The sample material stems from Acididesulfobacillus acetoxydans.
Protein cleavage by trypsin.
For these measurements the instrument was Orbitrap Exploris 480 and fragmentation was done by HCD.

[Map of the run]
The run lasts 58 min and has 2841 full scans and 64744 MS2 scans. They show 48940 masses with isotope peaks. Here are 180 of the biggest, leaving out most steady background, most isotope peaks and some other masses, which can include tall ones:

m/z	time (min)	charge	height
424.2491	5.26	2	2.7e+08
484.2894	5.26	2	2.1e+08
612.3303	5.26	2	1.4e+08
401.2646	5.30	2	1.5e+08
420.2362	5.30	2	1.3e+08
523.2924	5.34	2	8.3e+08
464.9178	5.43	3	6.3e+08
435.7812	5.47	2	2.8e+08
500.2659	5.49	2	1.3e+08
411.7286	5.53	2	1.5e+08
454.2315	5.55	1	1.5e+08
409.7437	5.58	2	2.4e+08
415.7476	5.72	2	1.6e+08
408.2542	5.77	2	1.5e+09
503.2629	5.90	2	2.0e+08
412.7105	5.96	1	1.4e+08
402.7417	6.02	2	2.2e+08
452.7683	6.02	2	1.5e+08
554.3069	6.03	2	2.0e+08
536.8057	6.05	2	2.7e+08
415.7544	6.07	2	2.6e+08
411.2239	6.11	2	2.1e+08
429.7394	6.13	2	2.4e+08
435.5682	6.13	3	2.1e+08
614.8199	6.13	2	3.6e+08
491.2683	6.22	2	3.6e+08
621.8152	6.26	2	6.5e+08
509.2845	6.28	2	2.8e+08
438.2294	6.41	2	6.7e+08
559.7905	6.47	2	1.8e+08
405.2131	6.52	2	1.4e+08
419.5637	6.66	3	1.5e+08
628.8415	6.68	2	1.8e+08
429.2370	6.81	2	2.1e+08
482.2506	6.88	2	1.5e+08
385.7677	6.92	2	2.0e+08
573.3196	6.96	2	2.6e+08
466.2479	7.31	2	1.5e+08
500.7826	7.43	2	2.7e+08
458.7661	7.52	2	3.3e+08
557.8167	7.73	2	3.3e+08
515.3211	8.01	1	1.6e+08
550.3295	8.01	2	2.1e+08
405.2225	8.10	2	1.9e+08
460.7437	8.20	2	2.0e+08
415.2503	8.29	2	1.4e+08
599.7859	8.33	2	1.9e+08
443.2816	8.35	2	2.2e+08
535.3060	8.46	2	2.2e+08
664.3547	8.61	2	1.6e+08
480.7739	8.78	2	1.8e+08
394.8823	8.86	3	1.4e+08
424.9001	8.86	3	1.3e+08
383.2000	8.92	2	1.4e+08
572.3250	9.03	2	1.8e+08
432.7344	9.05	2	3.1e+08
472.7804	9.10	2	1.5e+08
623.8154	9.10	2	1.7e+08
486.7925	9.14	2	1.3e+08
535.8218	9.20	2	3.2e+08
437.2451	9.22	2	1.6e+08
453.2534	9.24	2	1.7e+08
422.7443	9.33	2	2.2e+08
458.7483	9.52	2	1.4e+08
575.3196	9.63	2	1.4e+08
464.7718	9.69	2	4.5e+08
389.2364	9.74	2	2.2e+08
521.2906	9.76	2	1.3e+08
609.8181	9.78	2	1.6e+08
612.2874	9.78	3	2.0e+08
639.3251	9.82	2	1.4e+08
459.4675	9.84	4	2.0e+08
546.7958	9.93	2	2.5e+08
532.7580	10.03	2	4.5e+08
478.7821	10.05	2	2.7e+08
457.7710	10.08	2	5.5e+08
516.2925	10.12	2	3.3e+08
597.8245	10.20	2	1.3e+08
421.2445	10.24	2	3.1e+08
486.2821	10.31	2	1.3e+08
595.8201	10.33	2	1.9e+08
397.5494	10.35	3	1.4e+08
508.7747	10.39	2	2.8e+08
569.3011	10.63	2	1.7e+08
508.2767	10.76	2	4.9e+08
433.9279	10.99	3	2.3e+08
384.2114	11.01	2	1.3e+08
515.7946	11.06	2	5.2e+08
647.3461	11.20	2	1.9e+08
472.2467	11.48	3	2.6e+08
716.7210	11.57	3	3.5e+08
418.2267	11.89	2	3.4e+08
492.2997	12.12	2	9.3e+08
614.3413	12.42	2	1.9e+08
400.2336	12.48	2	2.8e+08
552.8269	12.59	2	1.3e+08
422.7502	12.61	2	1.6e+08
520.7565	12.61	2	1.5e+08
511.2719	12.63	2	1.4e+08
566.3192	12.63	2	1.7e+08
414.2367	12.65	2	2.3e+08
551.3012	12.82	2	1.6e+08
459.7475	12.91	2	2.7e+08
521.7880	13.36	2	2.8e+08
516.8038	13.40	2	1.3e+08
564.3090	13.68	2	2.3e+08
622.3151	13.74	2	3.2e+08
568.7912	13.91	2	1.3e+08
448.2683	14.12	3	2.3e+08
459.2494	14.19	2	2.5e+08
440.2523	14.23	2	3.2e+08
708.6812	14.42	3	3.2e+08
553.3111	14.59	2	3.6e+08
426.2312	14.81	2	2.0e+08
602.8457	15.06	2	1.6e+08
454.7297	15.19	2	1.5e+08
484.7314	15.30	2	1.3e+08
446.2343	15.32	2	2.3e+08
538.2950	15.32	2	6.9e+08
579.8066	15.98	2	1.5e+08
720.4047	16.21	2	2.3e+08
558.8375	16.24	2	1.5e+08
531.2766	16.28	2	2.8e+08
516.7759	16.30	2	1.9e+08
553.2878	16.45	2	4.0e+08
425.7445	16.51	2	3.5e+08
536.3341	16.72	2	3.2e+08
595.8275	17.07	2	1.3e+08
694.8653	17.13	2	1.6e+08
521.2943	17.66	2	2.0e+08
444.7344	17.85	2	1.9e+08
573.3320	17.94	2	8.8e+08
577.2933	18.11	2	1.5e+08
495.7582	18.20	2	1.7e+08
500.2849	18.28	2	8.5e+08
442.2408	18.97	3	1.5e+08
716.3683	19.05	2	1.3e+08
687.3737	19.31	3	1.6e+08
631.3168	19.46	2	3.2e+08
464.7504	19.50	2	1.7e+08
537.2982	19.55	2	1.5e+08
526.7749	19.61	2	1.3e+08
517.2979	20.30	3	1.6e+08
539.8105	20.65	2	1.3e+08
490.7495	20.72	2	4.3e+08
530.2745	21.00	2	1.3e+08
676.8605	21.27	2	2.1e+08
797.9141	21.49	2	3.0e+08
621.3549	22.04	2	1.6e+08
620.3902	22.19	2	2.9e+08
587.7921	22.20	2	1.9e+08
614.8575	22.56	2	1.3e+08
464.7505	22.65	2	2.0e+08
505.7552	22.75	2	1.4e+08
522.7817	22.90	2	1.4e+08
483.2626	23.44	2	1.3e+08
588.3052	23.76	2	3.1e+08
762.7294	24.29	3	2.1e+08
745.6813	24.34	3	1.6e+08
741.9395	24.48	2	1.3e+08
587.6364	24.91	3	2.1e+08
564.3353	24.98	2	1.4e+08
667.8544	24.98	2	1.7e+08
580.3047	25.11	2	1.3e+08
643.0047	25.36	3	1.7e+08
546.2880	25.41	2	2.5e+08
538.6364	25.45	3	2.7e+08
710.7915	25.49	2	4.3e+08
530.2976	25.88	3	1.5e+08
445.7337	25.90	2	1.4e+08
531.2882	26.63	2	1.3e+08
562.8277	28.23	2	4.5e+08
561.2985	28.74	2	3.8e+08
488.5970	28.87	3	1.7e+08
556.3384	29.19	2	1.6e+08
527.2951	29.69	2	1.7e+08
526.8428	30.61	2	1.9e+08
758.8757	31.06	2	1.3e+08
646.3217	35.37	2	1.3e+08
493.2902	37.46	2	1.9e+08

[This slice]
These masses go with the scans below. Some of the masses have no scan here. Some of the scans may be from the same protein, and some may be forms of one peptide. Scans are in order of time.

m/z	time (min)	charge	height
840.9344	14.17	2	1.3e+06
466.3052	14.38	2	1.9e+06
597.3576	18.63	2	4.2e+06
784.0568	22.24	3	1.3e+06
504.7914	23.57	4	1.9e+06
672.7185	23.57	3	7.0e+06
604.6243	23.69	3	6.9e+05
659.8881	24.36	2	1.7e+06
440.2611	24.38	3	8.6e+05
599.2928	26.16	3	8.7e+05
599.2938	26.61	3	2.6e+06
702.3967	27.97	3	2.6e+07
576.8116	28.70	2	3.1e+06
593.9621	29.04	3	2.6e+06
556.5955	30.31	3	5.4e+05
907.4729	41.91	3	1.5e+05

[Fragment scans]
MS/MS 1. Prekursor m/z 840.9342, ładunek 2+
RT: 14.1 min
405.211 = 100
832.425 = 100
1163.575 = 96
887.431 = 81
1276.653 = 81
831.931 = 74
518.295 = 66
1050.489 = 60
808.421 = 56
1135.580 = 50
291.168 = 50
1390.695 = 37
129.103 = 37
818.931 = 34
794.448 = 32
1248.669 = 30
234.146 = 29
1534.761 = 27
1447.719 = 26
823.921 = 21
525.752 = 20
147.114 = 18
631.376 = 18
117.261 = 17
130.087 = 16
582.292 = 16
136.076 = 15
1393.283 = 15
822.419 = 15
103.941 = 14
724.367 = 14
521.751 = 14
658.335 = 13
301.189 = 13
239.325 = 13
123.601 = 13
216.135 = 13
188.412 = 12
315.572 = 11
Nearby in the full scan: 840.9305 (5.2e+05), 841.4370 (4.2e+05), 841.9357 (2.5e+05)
Fragment ions:
ion	m/z
y(1)	147.114
y(2)	234.146
y(3)	291.168
y(4)	405.211
y(5)	518.295
y(6)	631.376
y(7)	794.448
b(9)	887.431
b(10)	1050.489
b(10)++	525.752
b(11)	1163.575
b(11)++	582.292
b(12)	1276.653
b(13)	1390.695
b(14)	1447.719
b(14)++	724.367
b(15)	1534.761
y(1)-H2O	129.103
y(1)-NH3	130.087
y(2)-H2O	216.135
a(11)	1135.580
a(12)	1248.669
precursor-H2O++	831.931
precursor-NH3++	832.425
imm Y	136.076
Matches:
  TTAVREGGDYIINGSK, probability 0.90
Protein: Acyl-CoA dehydrogenase (DEACI_1119, A0A8S0XAY4)

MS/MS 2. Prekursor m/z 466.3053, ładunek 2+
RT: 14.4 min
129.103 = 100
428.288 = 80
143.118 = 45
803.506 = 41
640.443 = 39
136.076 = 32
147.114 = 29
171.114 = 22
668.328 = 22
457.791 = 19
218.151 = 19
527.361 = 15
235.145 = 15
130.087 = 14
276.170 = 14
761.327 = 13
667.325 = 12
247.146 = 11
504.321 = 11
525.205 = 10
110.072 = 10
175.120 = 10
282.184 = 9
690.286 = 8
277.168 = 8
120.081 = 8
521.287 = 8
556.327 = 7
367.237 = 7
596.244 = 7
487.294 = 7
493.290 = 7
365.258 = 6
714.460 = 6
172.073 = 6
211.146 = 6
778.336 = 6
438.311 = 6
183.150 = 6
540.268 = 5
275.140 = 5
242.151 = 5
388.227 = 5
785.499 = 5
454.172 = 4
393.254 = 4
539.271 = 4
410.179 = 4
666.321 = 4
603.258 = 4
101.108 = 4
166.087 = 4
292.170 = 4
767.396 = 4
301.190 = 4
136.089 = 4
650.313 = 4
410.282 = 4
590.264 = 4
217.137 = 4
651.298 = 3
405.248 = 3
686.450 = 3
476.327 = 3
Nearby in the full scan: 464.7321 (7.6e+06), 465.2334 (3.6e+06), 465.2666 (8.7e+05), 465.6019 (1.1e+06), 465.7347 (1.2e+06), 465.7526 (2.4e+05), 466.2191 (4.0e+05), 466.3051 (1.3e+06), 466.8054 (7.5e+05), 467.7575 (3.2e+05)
Fragment ions:
ion	m/z
y(1)	147.114
y(2)	218.151
y(4)	428.288
y(5)	527.361
y(6)	640.443
y(7)	803.506
b(2)	292.170
b(3)	405.248
b(4)	504.321
b(5)++	301.190
b(6)	714.460
b(7)	785.499
b(7)++	393.254
y(1)-H2O	129.103
y(1)-NH3	130.087
b(2)-NH3	275.140
b(3)-NH3	388.227
b(4)-NH3	487.294
a(1)	101.108
a(4)	476.327
precursor-NH3++	457.791
PL-CO internal	183.150
PL internal	211.146
PLA internal	282.184
imm Y	136.076
Matches:
  KYLVPLAK, probability 0.99
Protein: Acyl-CoA dehydrogenase (DEACI_1119, A0A8S0XAY4)
Apparently also in the isolation window: GLASGGHDAF/2 at m/z 466.22, with y(1) 166.087, b(2) 171.114, b(3) 242.151, y(6) 603.258, y(7) 690.286, y(8) 761.327

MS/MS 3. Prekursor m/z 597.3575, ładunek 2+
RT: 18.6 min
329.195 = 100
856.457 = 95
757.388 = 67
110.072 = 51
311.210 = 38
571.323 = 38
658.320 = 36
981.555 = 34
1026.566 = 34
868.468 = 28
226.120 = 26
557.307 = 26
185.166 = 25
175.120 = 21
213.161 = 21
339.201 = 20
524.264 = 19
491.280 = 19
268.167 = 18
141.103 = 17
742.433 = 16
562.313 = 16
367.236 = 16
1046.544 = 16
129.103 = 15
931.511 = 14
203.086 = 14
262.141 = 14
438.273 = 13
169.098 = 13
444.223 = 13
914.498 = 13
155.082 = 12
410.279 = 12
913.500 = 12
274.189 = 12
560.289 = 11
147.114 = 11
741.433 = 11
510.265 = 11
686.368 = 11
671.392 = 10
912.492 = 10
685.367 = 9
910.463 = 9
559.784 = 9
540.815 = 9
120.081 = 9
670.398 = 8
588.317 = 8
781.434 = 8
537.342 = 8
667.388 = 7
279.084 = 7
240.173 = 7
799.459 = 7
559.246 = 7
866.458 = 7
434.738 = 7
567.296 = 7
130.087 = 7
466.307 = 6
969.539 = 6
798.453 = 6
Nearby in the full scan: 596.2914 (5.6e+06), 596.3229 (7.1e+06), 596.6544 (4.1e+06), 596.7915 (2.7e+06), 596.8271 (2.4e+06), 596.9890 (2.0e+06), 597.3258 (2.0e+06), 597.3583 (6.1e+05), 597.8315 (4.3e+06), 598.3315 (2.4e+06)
Fragment ions:
ion	m/z
y(5)	667.388
y(6)	781.434
y(7)	868.468
y(7)++	434.738
y(8)	981.555
y(8)++	491.280
y(9)++	540.815
b(2)	213.161
a(2)	185.166
imm H	110.072
Matches:
  IVISNHILRE, probability 0.99
Protein: Acyl-CoA dehydrogenase (DEACI_1119, A0A8S0XAY4)

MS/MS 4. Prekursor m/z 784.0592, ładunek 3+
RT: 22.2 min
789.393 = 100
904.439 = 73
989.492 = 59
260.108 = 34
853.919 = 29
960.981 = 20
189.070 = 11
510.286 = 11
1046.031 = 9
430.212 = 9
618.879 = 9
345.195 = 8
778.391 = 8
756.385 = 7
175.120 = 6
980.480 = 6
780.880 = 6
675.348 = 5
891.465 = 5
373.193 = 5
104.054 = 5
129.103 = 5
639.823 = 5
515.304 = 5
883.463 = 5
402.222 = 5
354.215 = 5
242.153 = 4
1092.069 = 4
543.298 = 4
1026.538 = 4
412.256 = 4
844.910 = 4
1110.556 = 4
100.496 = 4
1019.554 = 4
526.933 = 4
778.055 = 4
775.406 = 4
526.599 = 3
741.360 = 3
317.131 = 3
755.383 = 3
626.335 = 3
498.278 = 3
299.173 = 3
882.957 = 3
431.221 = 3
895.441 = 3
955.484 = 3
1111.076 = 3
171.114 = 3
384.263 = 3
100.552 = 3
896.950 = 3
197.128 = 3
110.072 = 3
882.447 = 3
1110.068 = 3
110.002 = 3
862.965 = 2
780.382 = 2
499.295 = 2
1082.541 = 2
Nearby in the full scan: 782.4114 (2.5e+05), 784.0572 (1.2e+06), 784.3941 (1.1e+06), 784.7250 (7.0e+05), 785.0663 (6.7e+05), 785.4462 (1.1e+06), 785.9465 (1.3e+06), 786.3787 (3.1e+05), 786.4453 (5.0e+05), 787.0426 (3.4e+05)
Fragment ions:
ion	m/z
y(1)	175.120
y(10)	1019.554
y(10)++	510.286
y(13)++	639.823
y(14)++	675.348
y(16)++	789.393
y(17)++	853.919
y(18)++	904.439
y(19)++	960.981
y(20)++	989.492
y(21)++	1046.031
y(23)++	1110.068
b(2)	189.070
b(3)	260.108
b(4)	373.193
b(5)	430.212
b(6)	543.298
y(16)-H2O++	780.382
y(16)-NH3++	780.880
y(17)-H2O++	844.910
y(18)-H2O++	895.441
y(20)-H2O++	980.480
b(7)-H2O	626.335
b(8)-H2O	755.383
a(4)	345.195
a(5)	402.222
a(6)	515.304
precursor-H2O+++	778.055
precursor-NH3+++	778.391
LG internal	171.114
GAL internal	242.153
GALG internal	299.173
imm M	104.054
Matches:
  MGALGLTEPMAGSDASGTRTTAVR, probability 0.99
Protein: Acyl-CoA dehydrogenase (DEACI_1119, A0A8S0XAY4)

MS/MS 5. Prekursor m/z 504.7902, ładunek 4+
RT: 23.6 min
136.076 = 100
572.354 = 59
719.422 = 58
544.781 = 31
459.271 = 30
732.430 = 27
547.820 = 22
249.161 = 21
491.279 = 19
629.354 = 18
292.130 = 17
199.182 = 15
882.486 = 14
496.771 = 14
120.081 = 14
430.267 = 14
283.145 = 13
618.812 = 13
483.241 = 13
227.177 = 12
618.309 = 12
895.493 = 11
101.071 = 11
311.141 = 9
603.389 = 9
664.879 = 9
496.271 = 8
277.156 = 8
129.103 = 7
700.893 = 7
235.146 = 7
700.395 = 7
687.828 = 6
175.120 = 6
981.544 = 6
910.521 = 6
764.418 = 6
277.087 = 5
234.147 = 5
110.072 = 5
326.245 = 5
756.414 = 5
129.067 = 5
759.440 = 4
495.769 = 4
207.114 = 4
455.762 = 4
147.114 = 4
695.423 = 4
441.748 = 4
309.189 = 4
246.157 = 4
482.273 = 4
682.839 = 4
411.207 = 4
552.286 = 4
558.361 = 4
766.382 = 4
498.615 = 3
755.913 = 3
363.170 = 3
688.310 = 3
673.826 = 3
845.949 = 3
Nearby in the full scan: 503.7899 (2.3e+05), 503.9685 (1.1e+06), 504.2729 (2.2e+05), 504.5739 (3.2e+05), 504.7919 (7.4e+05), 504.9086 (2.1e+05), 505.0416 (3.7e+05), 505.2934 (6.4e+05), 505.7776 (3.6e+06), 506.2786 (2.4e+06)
Fragment ions:
ion	m/z
y(1)	147.114
y(2)	234.147
y(4)	430.267
y(5)	558.361
y(6)	695.423
y(8)	910.521
y(8)++	455.762
y(9)	981.544
y(9)++	491.279
y(10)++	547.820
y(11)++	629.354
y(12)++	664.879
y(13)++	700.395
y(14)++	764.418
y(15)++	845.949
y(16)++	895.493
b(2)	227.177
b(3)	326.245
b(7)	759.440
y(1)-H2O	129.103
y(9)-H2O++	482.273
y(14)-NH3++	755.913
a(2)	199.182
YQA internal	363.170
imm Q	101.071
imm H	110.072
imm Y	136.076
y(13)++ M+1	700.893
y(14)-NH3++ M+1	756.414
Matches:
  LLVYQAAYLASQHKPVSK, probability 0.99
Protein: Acyl-CoA dehydrogenase (DEACI_1119, A0A8S0XAY4)
Apparently also in the isolation window: GAYFINVAR/2 at m/z 505.78, with b(2) 129.067, y(1) 175.120, y(2) 246.157, b(3) 292.130, y(4) 459.271, b(5) 552.286, y(5) 572.354, y(6) 719.422, y(7) 882.486

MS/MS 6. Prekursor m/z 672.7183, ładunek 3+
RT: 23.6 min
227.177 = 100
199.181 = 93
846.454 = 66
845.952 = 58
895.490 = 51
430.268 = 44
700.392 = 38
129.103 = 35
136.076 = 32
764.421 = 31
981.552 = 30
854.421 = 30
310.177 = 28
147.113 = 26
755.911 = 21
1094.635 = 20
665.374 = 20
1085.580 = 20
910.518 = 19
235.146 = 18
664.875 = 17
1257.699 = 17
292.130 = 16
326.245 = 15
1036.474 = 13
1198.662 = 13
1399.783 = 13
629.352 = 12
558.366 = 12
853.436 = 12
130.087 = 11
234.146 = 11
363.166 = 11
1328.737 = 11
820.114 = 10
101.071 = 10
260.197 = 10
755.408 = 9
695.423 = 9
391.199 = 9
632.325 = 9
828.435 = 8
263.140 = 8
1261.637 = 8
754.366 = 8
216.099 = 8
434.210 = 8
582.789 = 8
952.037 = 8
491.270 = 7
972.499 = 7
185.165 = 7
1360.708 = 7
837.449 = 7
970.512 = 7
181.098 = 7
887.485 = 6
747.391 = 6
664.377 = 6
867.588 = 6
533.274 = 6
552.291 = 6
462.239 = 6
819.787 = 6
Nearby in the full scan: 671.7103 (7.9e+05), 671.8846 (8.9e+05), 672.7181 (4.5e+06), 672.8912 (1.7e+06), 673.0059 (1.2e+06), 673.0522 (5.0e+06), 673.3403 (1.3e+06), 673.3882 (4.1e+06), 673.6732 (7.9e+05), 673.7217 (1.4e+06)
The same neutral mass as scan 5, in a different charge state and at about the same time. Recurring here: scan 5's y(8), y(9), y(11)++, y(12)++, y(13)++, y(14)++, y(15)++ and y(16)++.
Fragment ions:
ion	m/z
y(1)	147.113
y(2)	234.146
y(4)	430.268
y(5)	558.366
y(6)	695.423
y(8)	910.518
y(9)	981.552
y(10)	1094.635
y(11)	1257.699
y(11)++	629.352
y(12)	1328.737
y(12)++	664.875
y(13)	1399.783
y(13)++	700.392
y(14)++	764.421
y(15)++	845.952
y(16)++	895.490
y(17)++	952.037
b(2)	227.177
b(3)	326.245
y(1)-H2O	129.103
y(1)-NH3	130.087
y(14)-NH3++	755.911
a(2)	199.181
VY-CO internal	235.146
VY internal	263.140
YQ internal	292.130
VYQ internal	391.199
VYQA internal	462.239
imm Q	101.071
imm Y	136.076
y(12)++ M+1	665.374
y(15)++ M+1	846.454
Matches:
  LLVYQAAYLASQHKPVSK, probability 0.99
Protein: Acyl-CoA dehydrogenase (DEACI_1119, A0A8S0XAY4)
Apparently also in the isolation window: TNFDLRPAGIIK/2 at m/z 672.89, with b(2) 216.099, y(2) 260.197, b(3) 363.166, y(8) 867.588, b(9) 972.499, b(10) 1085.580, b(11) 1198.662

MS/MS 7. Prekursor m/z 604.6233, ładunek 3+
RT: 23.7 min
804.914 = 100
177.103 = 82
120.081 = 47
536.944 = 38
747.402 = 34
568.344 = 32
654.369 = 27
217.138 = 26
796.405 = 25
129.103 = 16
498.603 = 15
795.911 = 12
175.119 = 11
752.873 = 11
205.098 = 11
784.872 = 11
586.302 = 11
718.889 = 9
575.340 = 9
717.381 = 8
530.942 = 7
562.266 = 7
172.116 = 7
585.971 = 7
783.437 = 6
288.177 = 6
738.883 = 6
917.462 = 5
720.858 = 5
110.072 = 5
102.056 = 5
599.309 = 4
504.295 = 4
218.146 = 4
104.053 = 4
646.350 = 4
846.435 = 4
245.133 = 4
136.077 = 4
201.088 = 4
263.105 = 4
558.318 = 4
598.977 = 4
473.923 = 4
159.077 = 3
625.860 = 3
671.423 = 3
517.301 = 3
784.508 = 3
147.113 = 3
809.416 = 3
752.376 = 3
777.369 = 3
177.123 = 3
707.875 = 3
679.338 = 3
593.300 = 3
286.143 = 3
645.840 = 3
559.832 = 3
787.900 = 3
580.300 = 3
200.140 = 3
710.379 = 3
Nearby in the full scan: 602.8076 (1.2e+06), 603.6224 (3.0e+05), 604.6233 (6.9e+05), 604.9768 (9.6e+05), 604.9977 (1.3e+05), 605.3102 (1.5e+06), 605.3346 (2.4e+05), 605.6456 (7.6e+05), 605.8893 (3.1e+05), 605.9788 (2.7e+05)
Fragment ions:
ion	m/z
y(1)	147.113
y(5)	710.379
b(2)	245.133
y(1)-H2O	129.103
a(2)	217.138
imm E	102.056
imm M	104.053
imm H	110.072
imm F	120.081
Matches:
  MIFDLTEDHIM[Oxidation]M[Oxidation]RK, probability 0.55
Protein: Acyl-CoA dehydrogenase (DEACI_1119, A0A8S0XAY4), if the peptide is right
Apparently also in the isolation window: ADVLKAQGLAEAEAVEAK/3 at m/z 605.00, with y(5) 517.301, y(7) 717.381, b(8) 783.437, y(9) 917.462

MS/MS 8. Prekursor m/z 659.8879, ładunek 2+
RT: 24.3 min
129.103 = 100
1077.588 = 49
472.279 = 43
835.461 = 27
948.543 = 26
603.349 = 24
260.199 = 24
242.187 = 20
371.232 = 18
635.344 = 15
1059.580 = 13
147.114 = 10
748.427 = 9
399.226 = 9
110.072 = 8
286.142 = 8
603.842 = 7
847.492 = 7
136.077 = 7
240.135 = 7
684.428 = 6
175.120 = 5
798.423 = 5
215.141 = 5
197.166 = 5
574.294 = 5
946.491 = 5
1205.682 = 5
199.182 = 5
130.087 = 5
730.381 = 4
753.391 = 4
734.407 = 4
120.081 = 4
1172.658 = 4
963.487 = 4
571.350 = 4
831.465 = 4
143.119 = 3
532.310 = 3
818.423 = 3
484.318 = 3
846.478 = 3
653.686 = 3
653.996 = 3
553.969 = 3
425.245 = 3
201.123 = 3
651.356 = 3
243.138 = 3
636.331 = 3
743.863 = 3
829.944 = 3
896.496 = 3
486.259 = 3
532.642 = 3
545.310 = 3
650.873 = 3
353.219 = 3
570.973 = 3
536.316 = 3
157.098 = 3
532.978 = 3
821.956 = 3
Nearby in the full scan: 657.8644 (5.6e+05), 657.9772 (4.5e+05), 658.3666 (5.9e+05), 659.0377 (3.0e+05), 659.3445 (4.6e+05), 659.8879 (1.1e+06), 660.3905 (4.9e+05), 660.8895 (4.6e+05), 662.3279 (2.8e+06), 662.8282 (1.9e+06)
Fragment ions:
ion	m/z
y(1)	147.114
y(2)	260.199
y(4)	472.279
y(5)	635.344
y(6)	748.427
y(7)	835.461
y(8)	948.543
y(9)	1077.588
y(10)	1205.682
y(10)++	603.349
b(2)	242.187
b(3)	371.232
b(4)	484.318
b(5)	571.350
b(6)	684.428
b(7)	847.492
b(9)	1059.580
b(10)	1172.658
y(1)-H2O	129.103
y(1)-NH3	130.087
y(7)-NH3	818.423
b(3)-H2O	353.219
precursor-H2O++	650.873
LS internal	201.123
imm Y	136.077
Matches:
  IKELSLYPDLK, probability 0.99
Protein: CoB--CoM heterodisulfide reductase 1 iron-sulfur subunit A (DEACI_0457, A0A8S0W1S7)

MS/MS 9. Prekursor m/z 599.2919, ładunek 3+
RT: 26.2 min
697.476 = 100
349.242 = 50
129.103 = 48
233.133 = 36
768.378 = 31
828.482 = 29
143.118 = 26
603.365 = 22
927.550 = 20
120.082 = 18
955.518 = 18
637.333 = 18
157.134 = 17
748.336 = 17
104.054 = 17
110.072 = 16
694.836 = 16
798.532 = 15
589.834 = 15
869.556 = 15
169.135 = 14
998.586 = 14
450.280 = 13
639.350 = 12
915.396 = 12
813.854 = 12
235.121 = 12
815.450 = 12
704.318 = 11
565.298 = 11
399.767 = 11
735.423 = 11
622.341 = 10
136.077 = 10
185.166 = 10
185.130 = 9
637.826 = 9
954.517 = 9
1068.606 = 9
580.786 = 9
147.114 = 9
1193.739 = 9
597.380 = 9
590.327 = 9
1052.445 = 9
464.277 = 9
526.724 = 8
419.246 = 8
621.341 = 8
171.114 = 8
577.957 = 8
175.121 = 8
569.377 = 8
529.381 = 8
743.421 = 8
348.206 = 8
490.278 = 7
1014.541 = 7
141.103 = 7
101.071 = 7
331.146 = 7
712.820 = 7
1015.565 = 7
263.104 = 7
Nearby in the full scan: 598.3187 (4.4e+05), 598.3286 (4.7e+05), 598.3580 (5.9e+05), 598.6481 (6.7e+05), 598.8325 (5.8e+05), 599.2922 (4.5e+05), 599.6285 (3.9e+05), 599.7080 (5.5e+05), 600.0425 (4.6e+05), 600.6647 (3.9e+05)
Fragment ions:
ion	m/z
y(1)	147.114
y(4)	565.298
y(6)	815.450
y(9)++	580.786
y(10)++	637.333
y(11)++	694.836
y(12)++	768.378
y(1)-H2O	129.103
a(2)	233.133
imm M	104.054
imm H	110.072
imm F	120.082
Matches:
  M[Oxidation]IFDLTEDHIMMRK, probability 0.99
Protein: Acyl-CoA dehydrogenase (DEACI_1119, A0A8S0XAY4)

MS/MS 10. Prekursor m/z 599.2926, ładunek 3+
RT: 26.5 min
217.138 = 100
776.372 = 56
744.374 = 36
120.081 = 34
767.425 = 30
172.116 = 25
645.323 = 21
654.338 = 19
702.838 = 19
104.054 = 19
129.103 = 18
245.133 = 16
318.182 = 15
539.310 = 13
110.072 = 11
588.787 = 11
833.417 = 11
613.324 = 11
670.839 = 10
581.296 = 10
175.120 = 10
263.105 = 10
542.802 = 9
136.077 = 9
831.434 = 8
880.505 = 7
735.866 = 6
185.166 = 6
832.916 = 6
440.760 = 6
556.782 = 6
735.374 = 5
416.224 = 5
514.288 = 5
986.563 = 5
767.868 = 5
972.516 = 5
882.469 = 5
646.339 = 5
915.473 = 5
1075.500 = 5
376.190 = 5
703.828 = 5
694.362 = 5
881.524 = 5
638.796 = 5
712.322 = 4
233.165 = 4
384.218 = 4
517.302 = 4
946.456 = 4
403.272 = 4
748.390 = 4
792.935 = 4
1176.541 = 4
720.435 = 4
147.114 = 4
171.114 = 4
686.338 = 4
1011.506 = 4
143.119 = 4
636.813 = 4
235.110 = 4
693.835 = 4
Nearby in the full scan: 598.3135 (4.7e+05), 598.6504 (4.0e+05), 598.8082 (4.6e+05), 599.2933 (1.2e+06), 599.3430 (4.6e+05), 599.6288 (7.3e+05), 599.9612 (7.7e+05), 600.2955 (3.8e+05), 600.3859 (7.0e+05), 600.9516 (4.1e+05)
Fragment ions:
ion	m/z
y(1)	147.114
y(4)	581.296
y(5)	694.362
y(6)	831.434
y(6)++	416.224
y(7)	946.456
y(8)	1075.500
y(9)	1176.541
y(9)++	588.787
y(10)++	645.323
y(11)++	702.838
y(12)++	776.372
y(13)++	832.916
b(2)	245.133
y(1)-H2O	129.103
y(7)-CH4SO	882.469
y(8)-CH4SO	1011.506
y(9)-CH4SO++	556.782
y(10)-CH4SO++	613.324
y(10)-NH3++	636.813
y(11)-CH4SO++	670.839
y(11)-H2O++	693.835
y(12)-CH4SO++	744.374
y(12)-NH3++	767.868
a(2)	217.138
FD-CO internal	235.110
FD internal	263.105
IFD internal	376.190
imm M	104.054
imm H	110.072
imm F	120.081
y(13)++ M+1	833.417
Matches:
  MIFDLTEDHIM[Oxidation]MRK, probability 0.55
  MIFDLTEDHIMM[Oxidation]RK, probability 0.45
Protein: Acyl-CoA dehydrogenase (DEACI_1119, A0A8S0XAY4)

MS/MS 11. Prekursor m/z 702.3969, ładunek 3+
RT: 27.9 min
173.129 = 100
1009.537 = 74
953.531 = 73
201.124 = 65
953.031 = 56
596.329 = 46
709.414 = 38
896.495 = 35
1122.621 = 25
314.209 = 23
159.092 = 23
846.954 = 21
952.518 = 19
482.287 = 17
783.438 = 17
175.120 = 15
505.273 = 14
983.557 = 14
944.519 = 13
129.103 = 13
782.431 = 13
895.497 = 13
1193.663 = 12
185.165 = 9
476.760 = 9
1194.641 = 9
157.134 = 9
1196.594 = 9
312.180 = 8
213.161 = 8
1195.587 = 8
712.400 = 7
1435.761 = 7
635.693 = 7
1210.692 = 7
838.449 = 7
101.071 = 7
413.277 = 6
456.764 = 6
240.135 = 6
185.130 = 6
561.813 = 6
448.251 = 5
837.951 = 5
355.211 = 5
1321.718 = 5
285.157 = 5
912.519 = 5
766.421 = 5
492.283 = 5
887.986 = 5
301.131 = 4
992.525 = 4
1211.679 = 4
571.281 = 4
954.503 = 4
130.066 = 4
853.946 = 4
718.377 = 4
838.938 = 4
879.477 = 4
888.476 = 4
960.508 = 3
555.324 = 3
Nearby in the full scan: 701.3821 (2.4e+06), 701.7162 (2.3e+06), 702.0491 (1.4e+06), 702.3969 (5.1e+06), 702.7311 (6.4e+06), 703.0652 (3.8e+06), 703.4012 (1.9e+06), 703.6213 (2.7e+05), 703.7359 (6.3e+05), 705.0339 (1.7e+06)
Fragment ions:
ion	m/z
y(1)	175.120
y(2)	312.180
y(4)	482.287
y(5)	596.329
y(6)	709.414
y(6)++	355.211
y(7)	895.497
y(7)++	448.251
y(8)	952.518
y(8)++	476.760
y(9)	1009.537
y(9)++	505.273
y(10)	1122.621
y(10)++	561.813
y(11)	1193.663
y(12)	1321.718
y(13)	1435.761
y(13)++	718.377
y(14)++	782.431
y(15)++	846.954
y(16)++	896.495
y(17)++	953.031
y(17)+++	635.693
b(2)	201.124
b(3)	314.209
b(4)	413.277
b(8)	912.519
b(8)++	456.764
b(9)	983.557
b(9)++	492.283
b(12)	1210.692
y(15)-H2O++	837.951
y(15)-NH3++	838.449
y(16)-NH3++	887.986
y(17)-NH3++	944.519
a(2)	173.129
AL-CO internal	157.134
AL internal	185.130
VL-CO internal	185.165
VL internal	213.161
LNG internal	285.157
GGW internal	301.131
imm Q	101.071
imm W	159.092
y(17)++ M+1	953.531
Matches:
  TVLVEKNQALGGWLNGLHR, probability 0.99
Protein: CoB--CoM heterodisulfide reductase 1 iron-sulfur subunit A (DEACI_0457, A0A8S0W1S7)

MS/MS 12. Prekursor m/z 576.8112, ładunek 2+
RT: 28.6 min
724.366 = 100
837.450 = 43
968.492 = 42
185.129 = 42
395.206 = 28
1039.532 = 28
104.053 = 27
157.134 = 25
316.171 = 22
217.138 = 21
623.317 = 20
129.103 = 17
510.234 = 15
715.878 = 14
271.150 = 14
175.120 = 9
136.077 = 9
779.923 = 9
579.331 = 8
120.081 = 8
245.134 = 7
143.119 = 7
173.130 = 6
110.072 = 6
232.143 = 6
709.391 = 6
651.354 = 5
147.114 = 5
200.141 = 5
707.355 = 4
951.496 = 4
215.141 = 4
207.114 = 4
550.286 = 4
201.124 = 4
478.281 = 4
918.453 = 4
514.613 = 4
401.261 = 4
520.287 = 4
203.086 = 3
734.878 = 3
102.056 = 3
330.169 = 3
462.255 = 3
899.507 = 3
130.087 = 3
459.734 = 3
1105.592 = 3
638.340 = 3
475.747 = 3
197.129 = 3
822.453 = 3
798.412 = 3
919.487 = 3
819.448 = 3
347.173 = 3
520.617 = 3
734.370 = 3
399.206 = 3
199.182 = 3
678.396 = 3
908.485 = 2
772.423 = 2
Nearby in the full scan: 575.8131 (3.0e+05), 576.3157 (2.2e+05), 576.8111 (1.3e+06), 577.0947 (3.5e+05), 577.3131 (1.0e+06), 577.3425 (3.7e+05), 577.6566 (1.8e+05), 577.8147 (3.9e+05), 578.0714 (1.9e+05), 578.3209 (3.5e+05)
Fragment ions:
ion	m/z
y(1)	175.120
y(2)	232.143
y(3)	395.206
y(4)	510.234
y(5)	623.317
y(6)	724.366
y(7)	837.450
y(8)	968.492
y(9)	1039.532
b(2)	185.129
b(3)	316.171
y(7)-H2O	819.448
y(8)-H2O++	475.747
a(2)	157.134
IT-H2O internal	197.129
AM internal	203.086
IT internal	215.141
MI-CO internal	217.138
MI internal	245.134
TLD internal	330.169
imm M	104.053
imm Y	136.077
Matches:
  IAMITLDYGR, probability 0.99
Protein: Acyl-CoA dehydrogenase (DEACI_1119, A0A8S0XAY4)

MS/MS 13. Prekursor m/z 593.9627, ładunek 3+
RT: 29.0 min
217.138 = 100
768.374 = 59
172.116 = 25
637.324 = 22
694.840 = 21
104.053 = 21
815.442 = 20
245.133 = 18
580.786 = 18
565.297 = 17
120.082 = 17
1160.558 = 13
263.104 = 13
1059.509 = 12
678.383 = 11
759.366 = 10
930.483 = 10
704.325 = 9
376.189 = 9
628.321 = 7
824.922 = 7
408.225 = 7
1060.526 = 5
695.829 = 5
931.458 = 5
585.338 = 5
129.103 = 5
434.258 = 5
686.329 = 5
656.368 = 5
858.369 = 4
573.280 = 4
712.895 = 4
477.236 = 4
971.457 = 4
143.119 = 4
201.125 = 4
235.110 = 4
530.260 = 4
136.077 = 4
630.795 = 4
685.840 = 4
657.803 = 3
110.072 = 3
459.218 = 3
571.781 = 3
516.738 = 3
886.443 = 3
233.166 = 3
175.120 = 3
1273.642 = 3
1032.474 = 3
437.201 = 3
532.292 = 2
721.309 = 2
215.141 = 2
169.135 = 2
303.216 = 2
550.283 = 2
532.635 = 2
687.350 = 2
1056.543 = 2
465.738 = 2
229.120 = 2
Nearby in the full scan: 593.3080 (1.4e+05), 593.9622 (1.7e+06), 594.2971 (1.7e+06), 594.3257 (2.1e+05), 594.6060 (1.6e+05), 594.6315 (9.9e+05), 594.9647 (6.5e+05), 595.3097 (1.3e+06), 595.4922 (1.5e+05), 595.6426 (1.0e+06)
Against scan 9, this peptide measures about 15.99 Da lighter. The peaks in common include scan 9's y(4), y(6), y(9)++, y(10)++, y(11)++ and y(12)++.
Fragment ions:
ion	m/z
y(2)	303.216
y(3)	434.258
y(4)	565.297
y(5)	678.383
y(6)	815.442
y(6)++	408.225
y(7)++	465.738
y(8)	1059.509
y(8)++	530.260
y(9)	1160.558
y(9)++	580.786
y(10)	1273.642
y(10)++	637.324
y(11)++	694.840
y(12)++	768.374
y(13)++	824.922
y(13)+++	550.283
b(2)	245.133
y(1)-H2O	129.103
y(9)-H2O++	571.781
y(10)-H2O++	628.321
y(11)-H2O++	685.840
y(11)-NH3++	686.329
y(12)-H2O++	759.366
a(2)	217.138
DL-CO internal	201.125
LT internal	215.141
DL internal	229.120
FD-CO internal	235.110
FD internal	263.104
IFD internal	376.189
FDLT internal	477.236
imm M	104.053
imm H	110.072
imm F	120.082
Matches:
  MIFDLTEDHIMMRK, probability 0.99
Protein: Acyl-CoA dehydrogenase (DEACI_1119, A0A8S0XAY4)

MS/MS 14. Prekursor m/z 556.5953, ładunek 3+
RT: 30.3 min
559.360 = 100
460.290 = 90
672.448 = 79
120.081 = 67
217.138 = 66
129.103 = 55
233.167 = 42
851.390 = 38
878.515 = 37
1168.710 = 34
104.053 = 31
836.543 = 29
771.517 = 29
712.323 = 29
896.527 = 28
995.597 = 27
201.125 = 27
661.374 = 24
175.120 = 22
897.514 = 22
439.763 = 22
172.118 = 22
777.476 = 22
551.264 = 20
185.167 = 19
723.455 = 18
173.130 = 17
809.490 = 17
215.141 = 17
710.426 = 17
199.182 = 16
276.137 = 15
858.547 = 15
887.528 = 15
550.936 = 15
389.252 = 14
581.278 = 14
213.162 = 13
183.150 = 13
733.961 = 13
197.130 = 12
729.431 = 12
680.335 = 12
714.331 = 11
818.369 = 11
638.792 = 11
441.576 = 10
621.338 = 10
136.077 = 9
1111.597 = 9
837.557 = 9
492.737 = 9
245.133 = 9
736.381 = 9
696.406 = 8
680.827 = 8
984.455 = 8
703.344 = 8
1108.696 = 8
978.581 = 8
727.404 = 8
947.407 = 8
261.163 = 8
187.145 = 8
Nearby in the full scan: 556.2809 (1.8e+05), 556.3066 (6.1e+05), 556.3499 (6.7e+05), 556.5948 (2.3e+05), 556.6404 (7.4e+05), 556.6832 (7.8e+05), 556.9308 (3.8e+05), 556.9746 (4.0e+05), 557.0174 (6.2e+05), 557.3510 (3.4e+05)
Compared with scan 13, the neutral mass is about 112.10 Da lighter. Recurring here: that scan's b(2). Shifted by that mass, divided by the ion's charge: scan 13's y(6) to 703.344 (y(5) here), y(8) to 947.407 (y(7) here), y(10)++ to 581.278 (y(9)++ here), y(11)++ to 638.792 (y(10)++ here), y(12)++ to 712.323 (y(11)++ here).
Fragment ions:
ion	m/z
y(1)	175.120
y(5)	703.344
y(6)	818.369
y(7)	947.407
y(9)++	581.278
y(10)++	638.792
y(11)++	712.323
b(2)	245.133
a(2)	217.138
imm M	104.053
imm F	120.081
Matches:
  MIFDLTEDHIM[Oxidation]MR, probability 0.55
  MIFDLTEDHIMM[Oxidation]R, probability 0.40
Protein: Acyl-CoA dehydrogenase (DEACI_1119, A0A8S0XAY4)
Apparently also in the isolation window: LSGLKPNVSVLVATIR/3 at m/z 556.35, with b(2) 201.125, y(3) 389.252, y(4) 460.290, y(5) 559.360, y(6) 672.448, b(7) 710.426, y(7) 771.517, b(8) 809.490, y(8) 858.547, b(9) 896.527, b(10) 995.597, y(11) 1168.710

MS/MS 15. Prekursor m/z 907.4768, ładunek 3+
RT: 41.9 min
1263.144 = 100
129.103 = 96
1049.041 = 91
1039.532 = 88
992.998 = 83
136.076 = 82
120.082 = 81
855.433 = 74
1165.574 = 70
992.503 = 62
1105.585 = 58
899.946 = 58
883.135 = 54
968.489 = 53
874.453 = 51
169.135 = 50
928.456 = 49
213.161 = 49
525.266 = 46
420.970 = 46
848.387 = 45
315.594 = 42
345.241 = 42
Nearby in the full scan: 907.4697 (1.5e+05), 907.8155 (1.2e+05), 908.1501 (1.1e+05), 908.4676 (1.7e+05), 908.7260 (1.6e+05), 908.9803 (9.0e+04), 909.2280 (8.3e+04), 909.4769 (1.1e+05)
Fragment ions:
ion	m/z
y(8)	968.489
y(9)	1039.532
y(18)++	992.503
y(19)++	1049.041
y(20)++	1105.585
y(24)+++	874.453
a(2)	169.135
PAENL internal	525.266
imm F	120.082
imm Y	136.076
y(18)++ M+1	992.998
Matches:
  VPAENLLGQEGQGFKIAMITLDYGR, probability 0.90
Protein: Acyl-CoA dehydrogenase (DEACI_1119, A0A8S0XAY4)

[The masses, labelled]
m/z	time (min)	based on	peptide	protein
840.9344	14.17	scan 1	TTAVREGGDYIINGSK	Acyl-CoA dehydrogenase (A0A8S0XAY4)
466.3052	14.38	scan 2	KYLVPLAK	Acyl-CoA dehydrogenase (A0A8S0XAY4)
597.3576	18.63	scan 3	IVISNHILRE	Acyl-CoA dehydrogenase (A0A8S0XAY4)
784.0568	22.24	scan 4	MGALGLTEPMAGSDASGTRTTAVR	Acyl-CoA dehydrogenase (A0A8S0XAY4)
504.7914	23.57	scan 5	LLVYQAAYLASQHKPVSK	Acyl-CoA dehydrogenase (A0A8S0XAY4)
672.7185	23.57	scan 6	LLVYQAAYLASQHKPVSK	Acyl-CoA dehydrogenase (A0A8S0XAY4)
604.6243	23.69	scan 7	MIFDLTEDHIM[Oxidation]M[Oxidation]RK (uncertain)	Acyl-CoA dehydrogenase (A0A8S0XAY4), if the peptide is right
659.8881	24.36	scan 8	IKELSLYPDLK	CoB--CoM heterodisulfide reductase 1 iron-sulfur subunit A (A0A8S0W1S7)
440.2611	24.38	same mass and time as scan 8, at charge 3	IKELSLYPDLK	CoB--CoM heterodisulfide reductase 1 iron-sulfur subunit A (A0A8S0W1S7)
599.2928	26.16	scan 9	M[Oxidation]IFDLTEDHIMMRK	Acyl-CoA dehydrogenase (A0A8S0XAY4)
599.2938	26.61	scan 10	MIFDLTEDHIM[Oxidation]MRK (site uncertain)	Acyl-CoA dehydrogenase (A0A8S0XAY4)
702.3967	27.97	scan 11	TVLVEKNQALGGWLNGLHR	CoB--CoM heterodisulfide reductase 1 iron-sulfur subunit A (A0A8S0W1S7)
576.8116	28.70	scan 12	IAMITLDYGR	Acyl-CoA dehydrogenase (A0A8S0XAY4)
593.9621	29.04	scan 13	MIFDLTEDHIMMRK	Acyl-CoA dehydrogenase (A0A8S0XAY4)
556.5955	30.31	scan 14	MIFDLTEDHIM[Oxidation]MR (site uncertain)	Acyl-CoA dehydrogenase (A0A8S0XAY4)
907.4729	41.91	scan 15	VPAENLLGQEGQGFKIAMITLDYGR	Acyl-CoA dehydrogenase (A0A8S0XAY4)

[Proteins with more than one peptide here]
- Scans 1, 2, 3, 4, 5, 6, 9, 10, 12, 13, 14 and 15: 9 peptides of Acyl-CoA dehydrogenase (DEACI_1119, A0A8S0XAY4). These scans cover residues 1-14, 109-116, 120-154, 219-243, 297-314 and 371-380 of its 380 residues. Scan 7 may belong here too.
- Scans 8 and 11: 2 peptides of CoB--CoM heterodisulfide reductase 1 iron-sulfur subunit A (DEACI_0457, A0A8S0W1S7). These scans cover residues 162-180 and 200-210 of its 738 residues.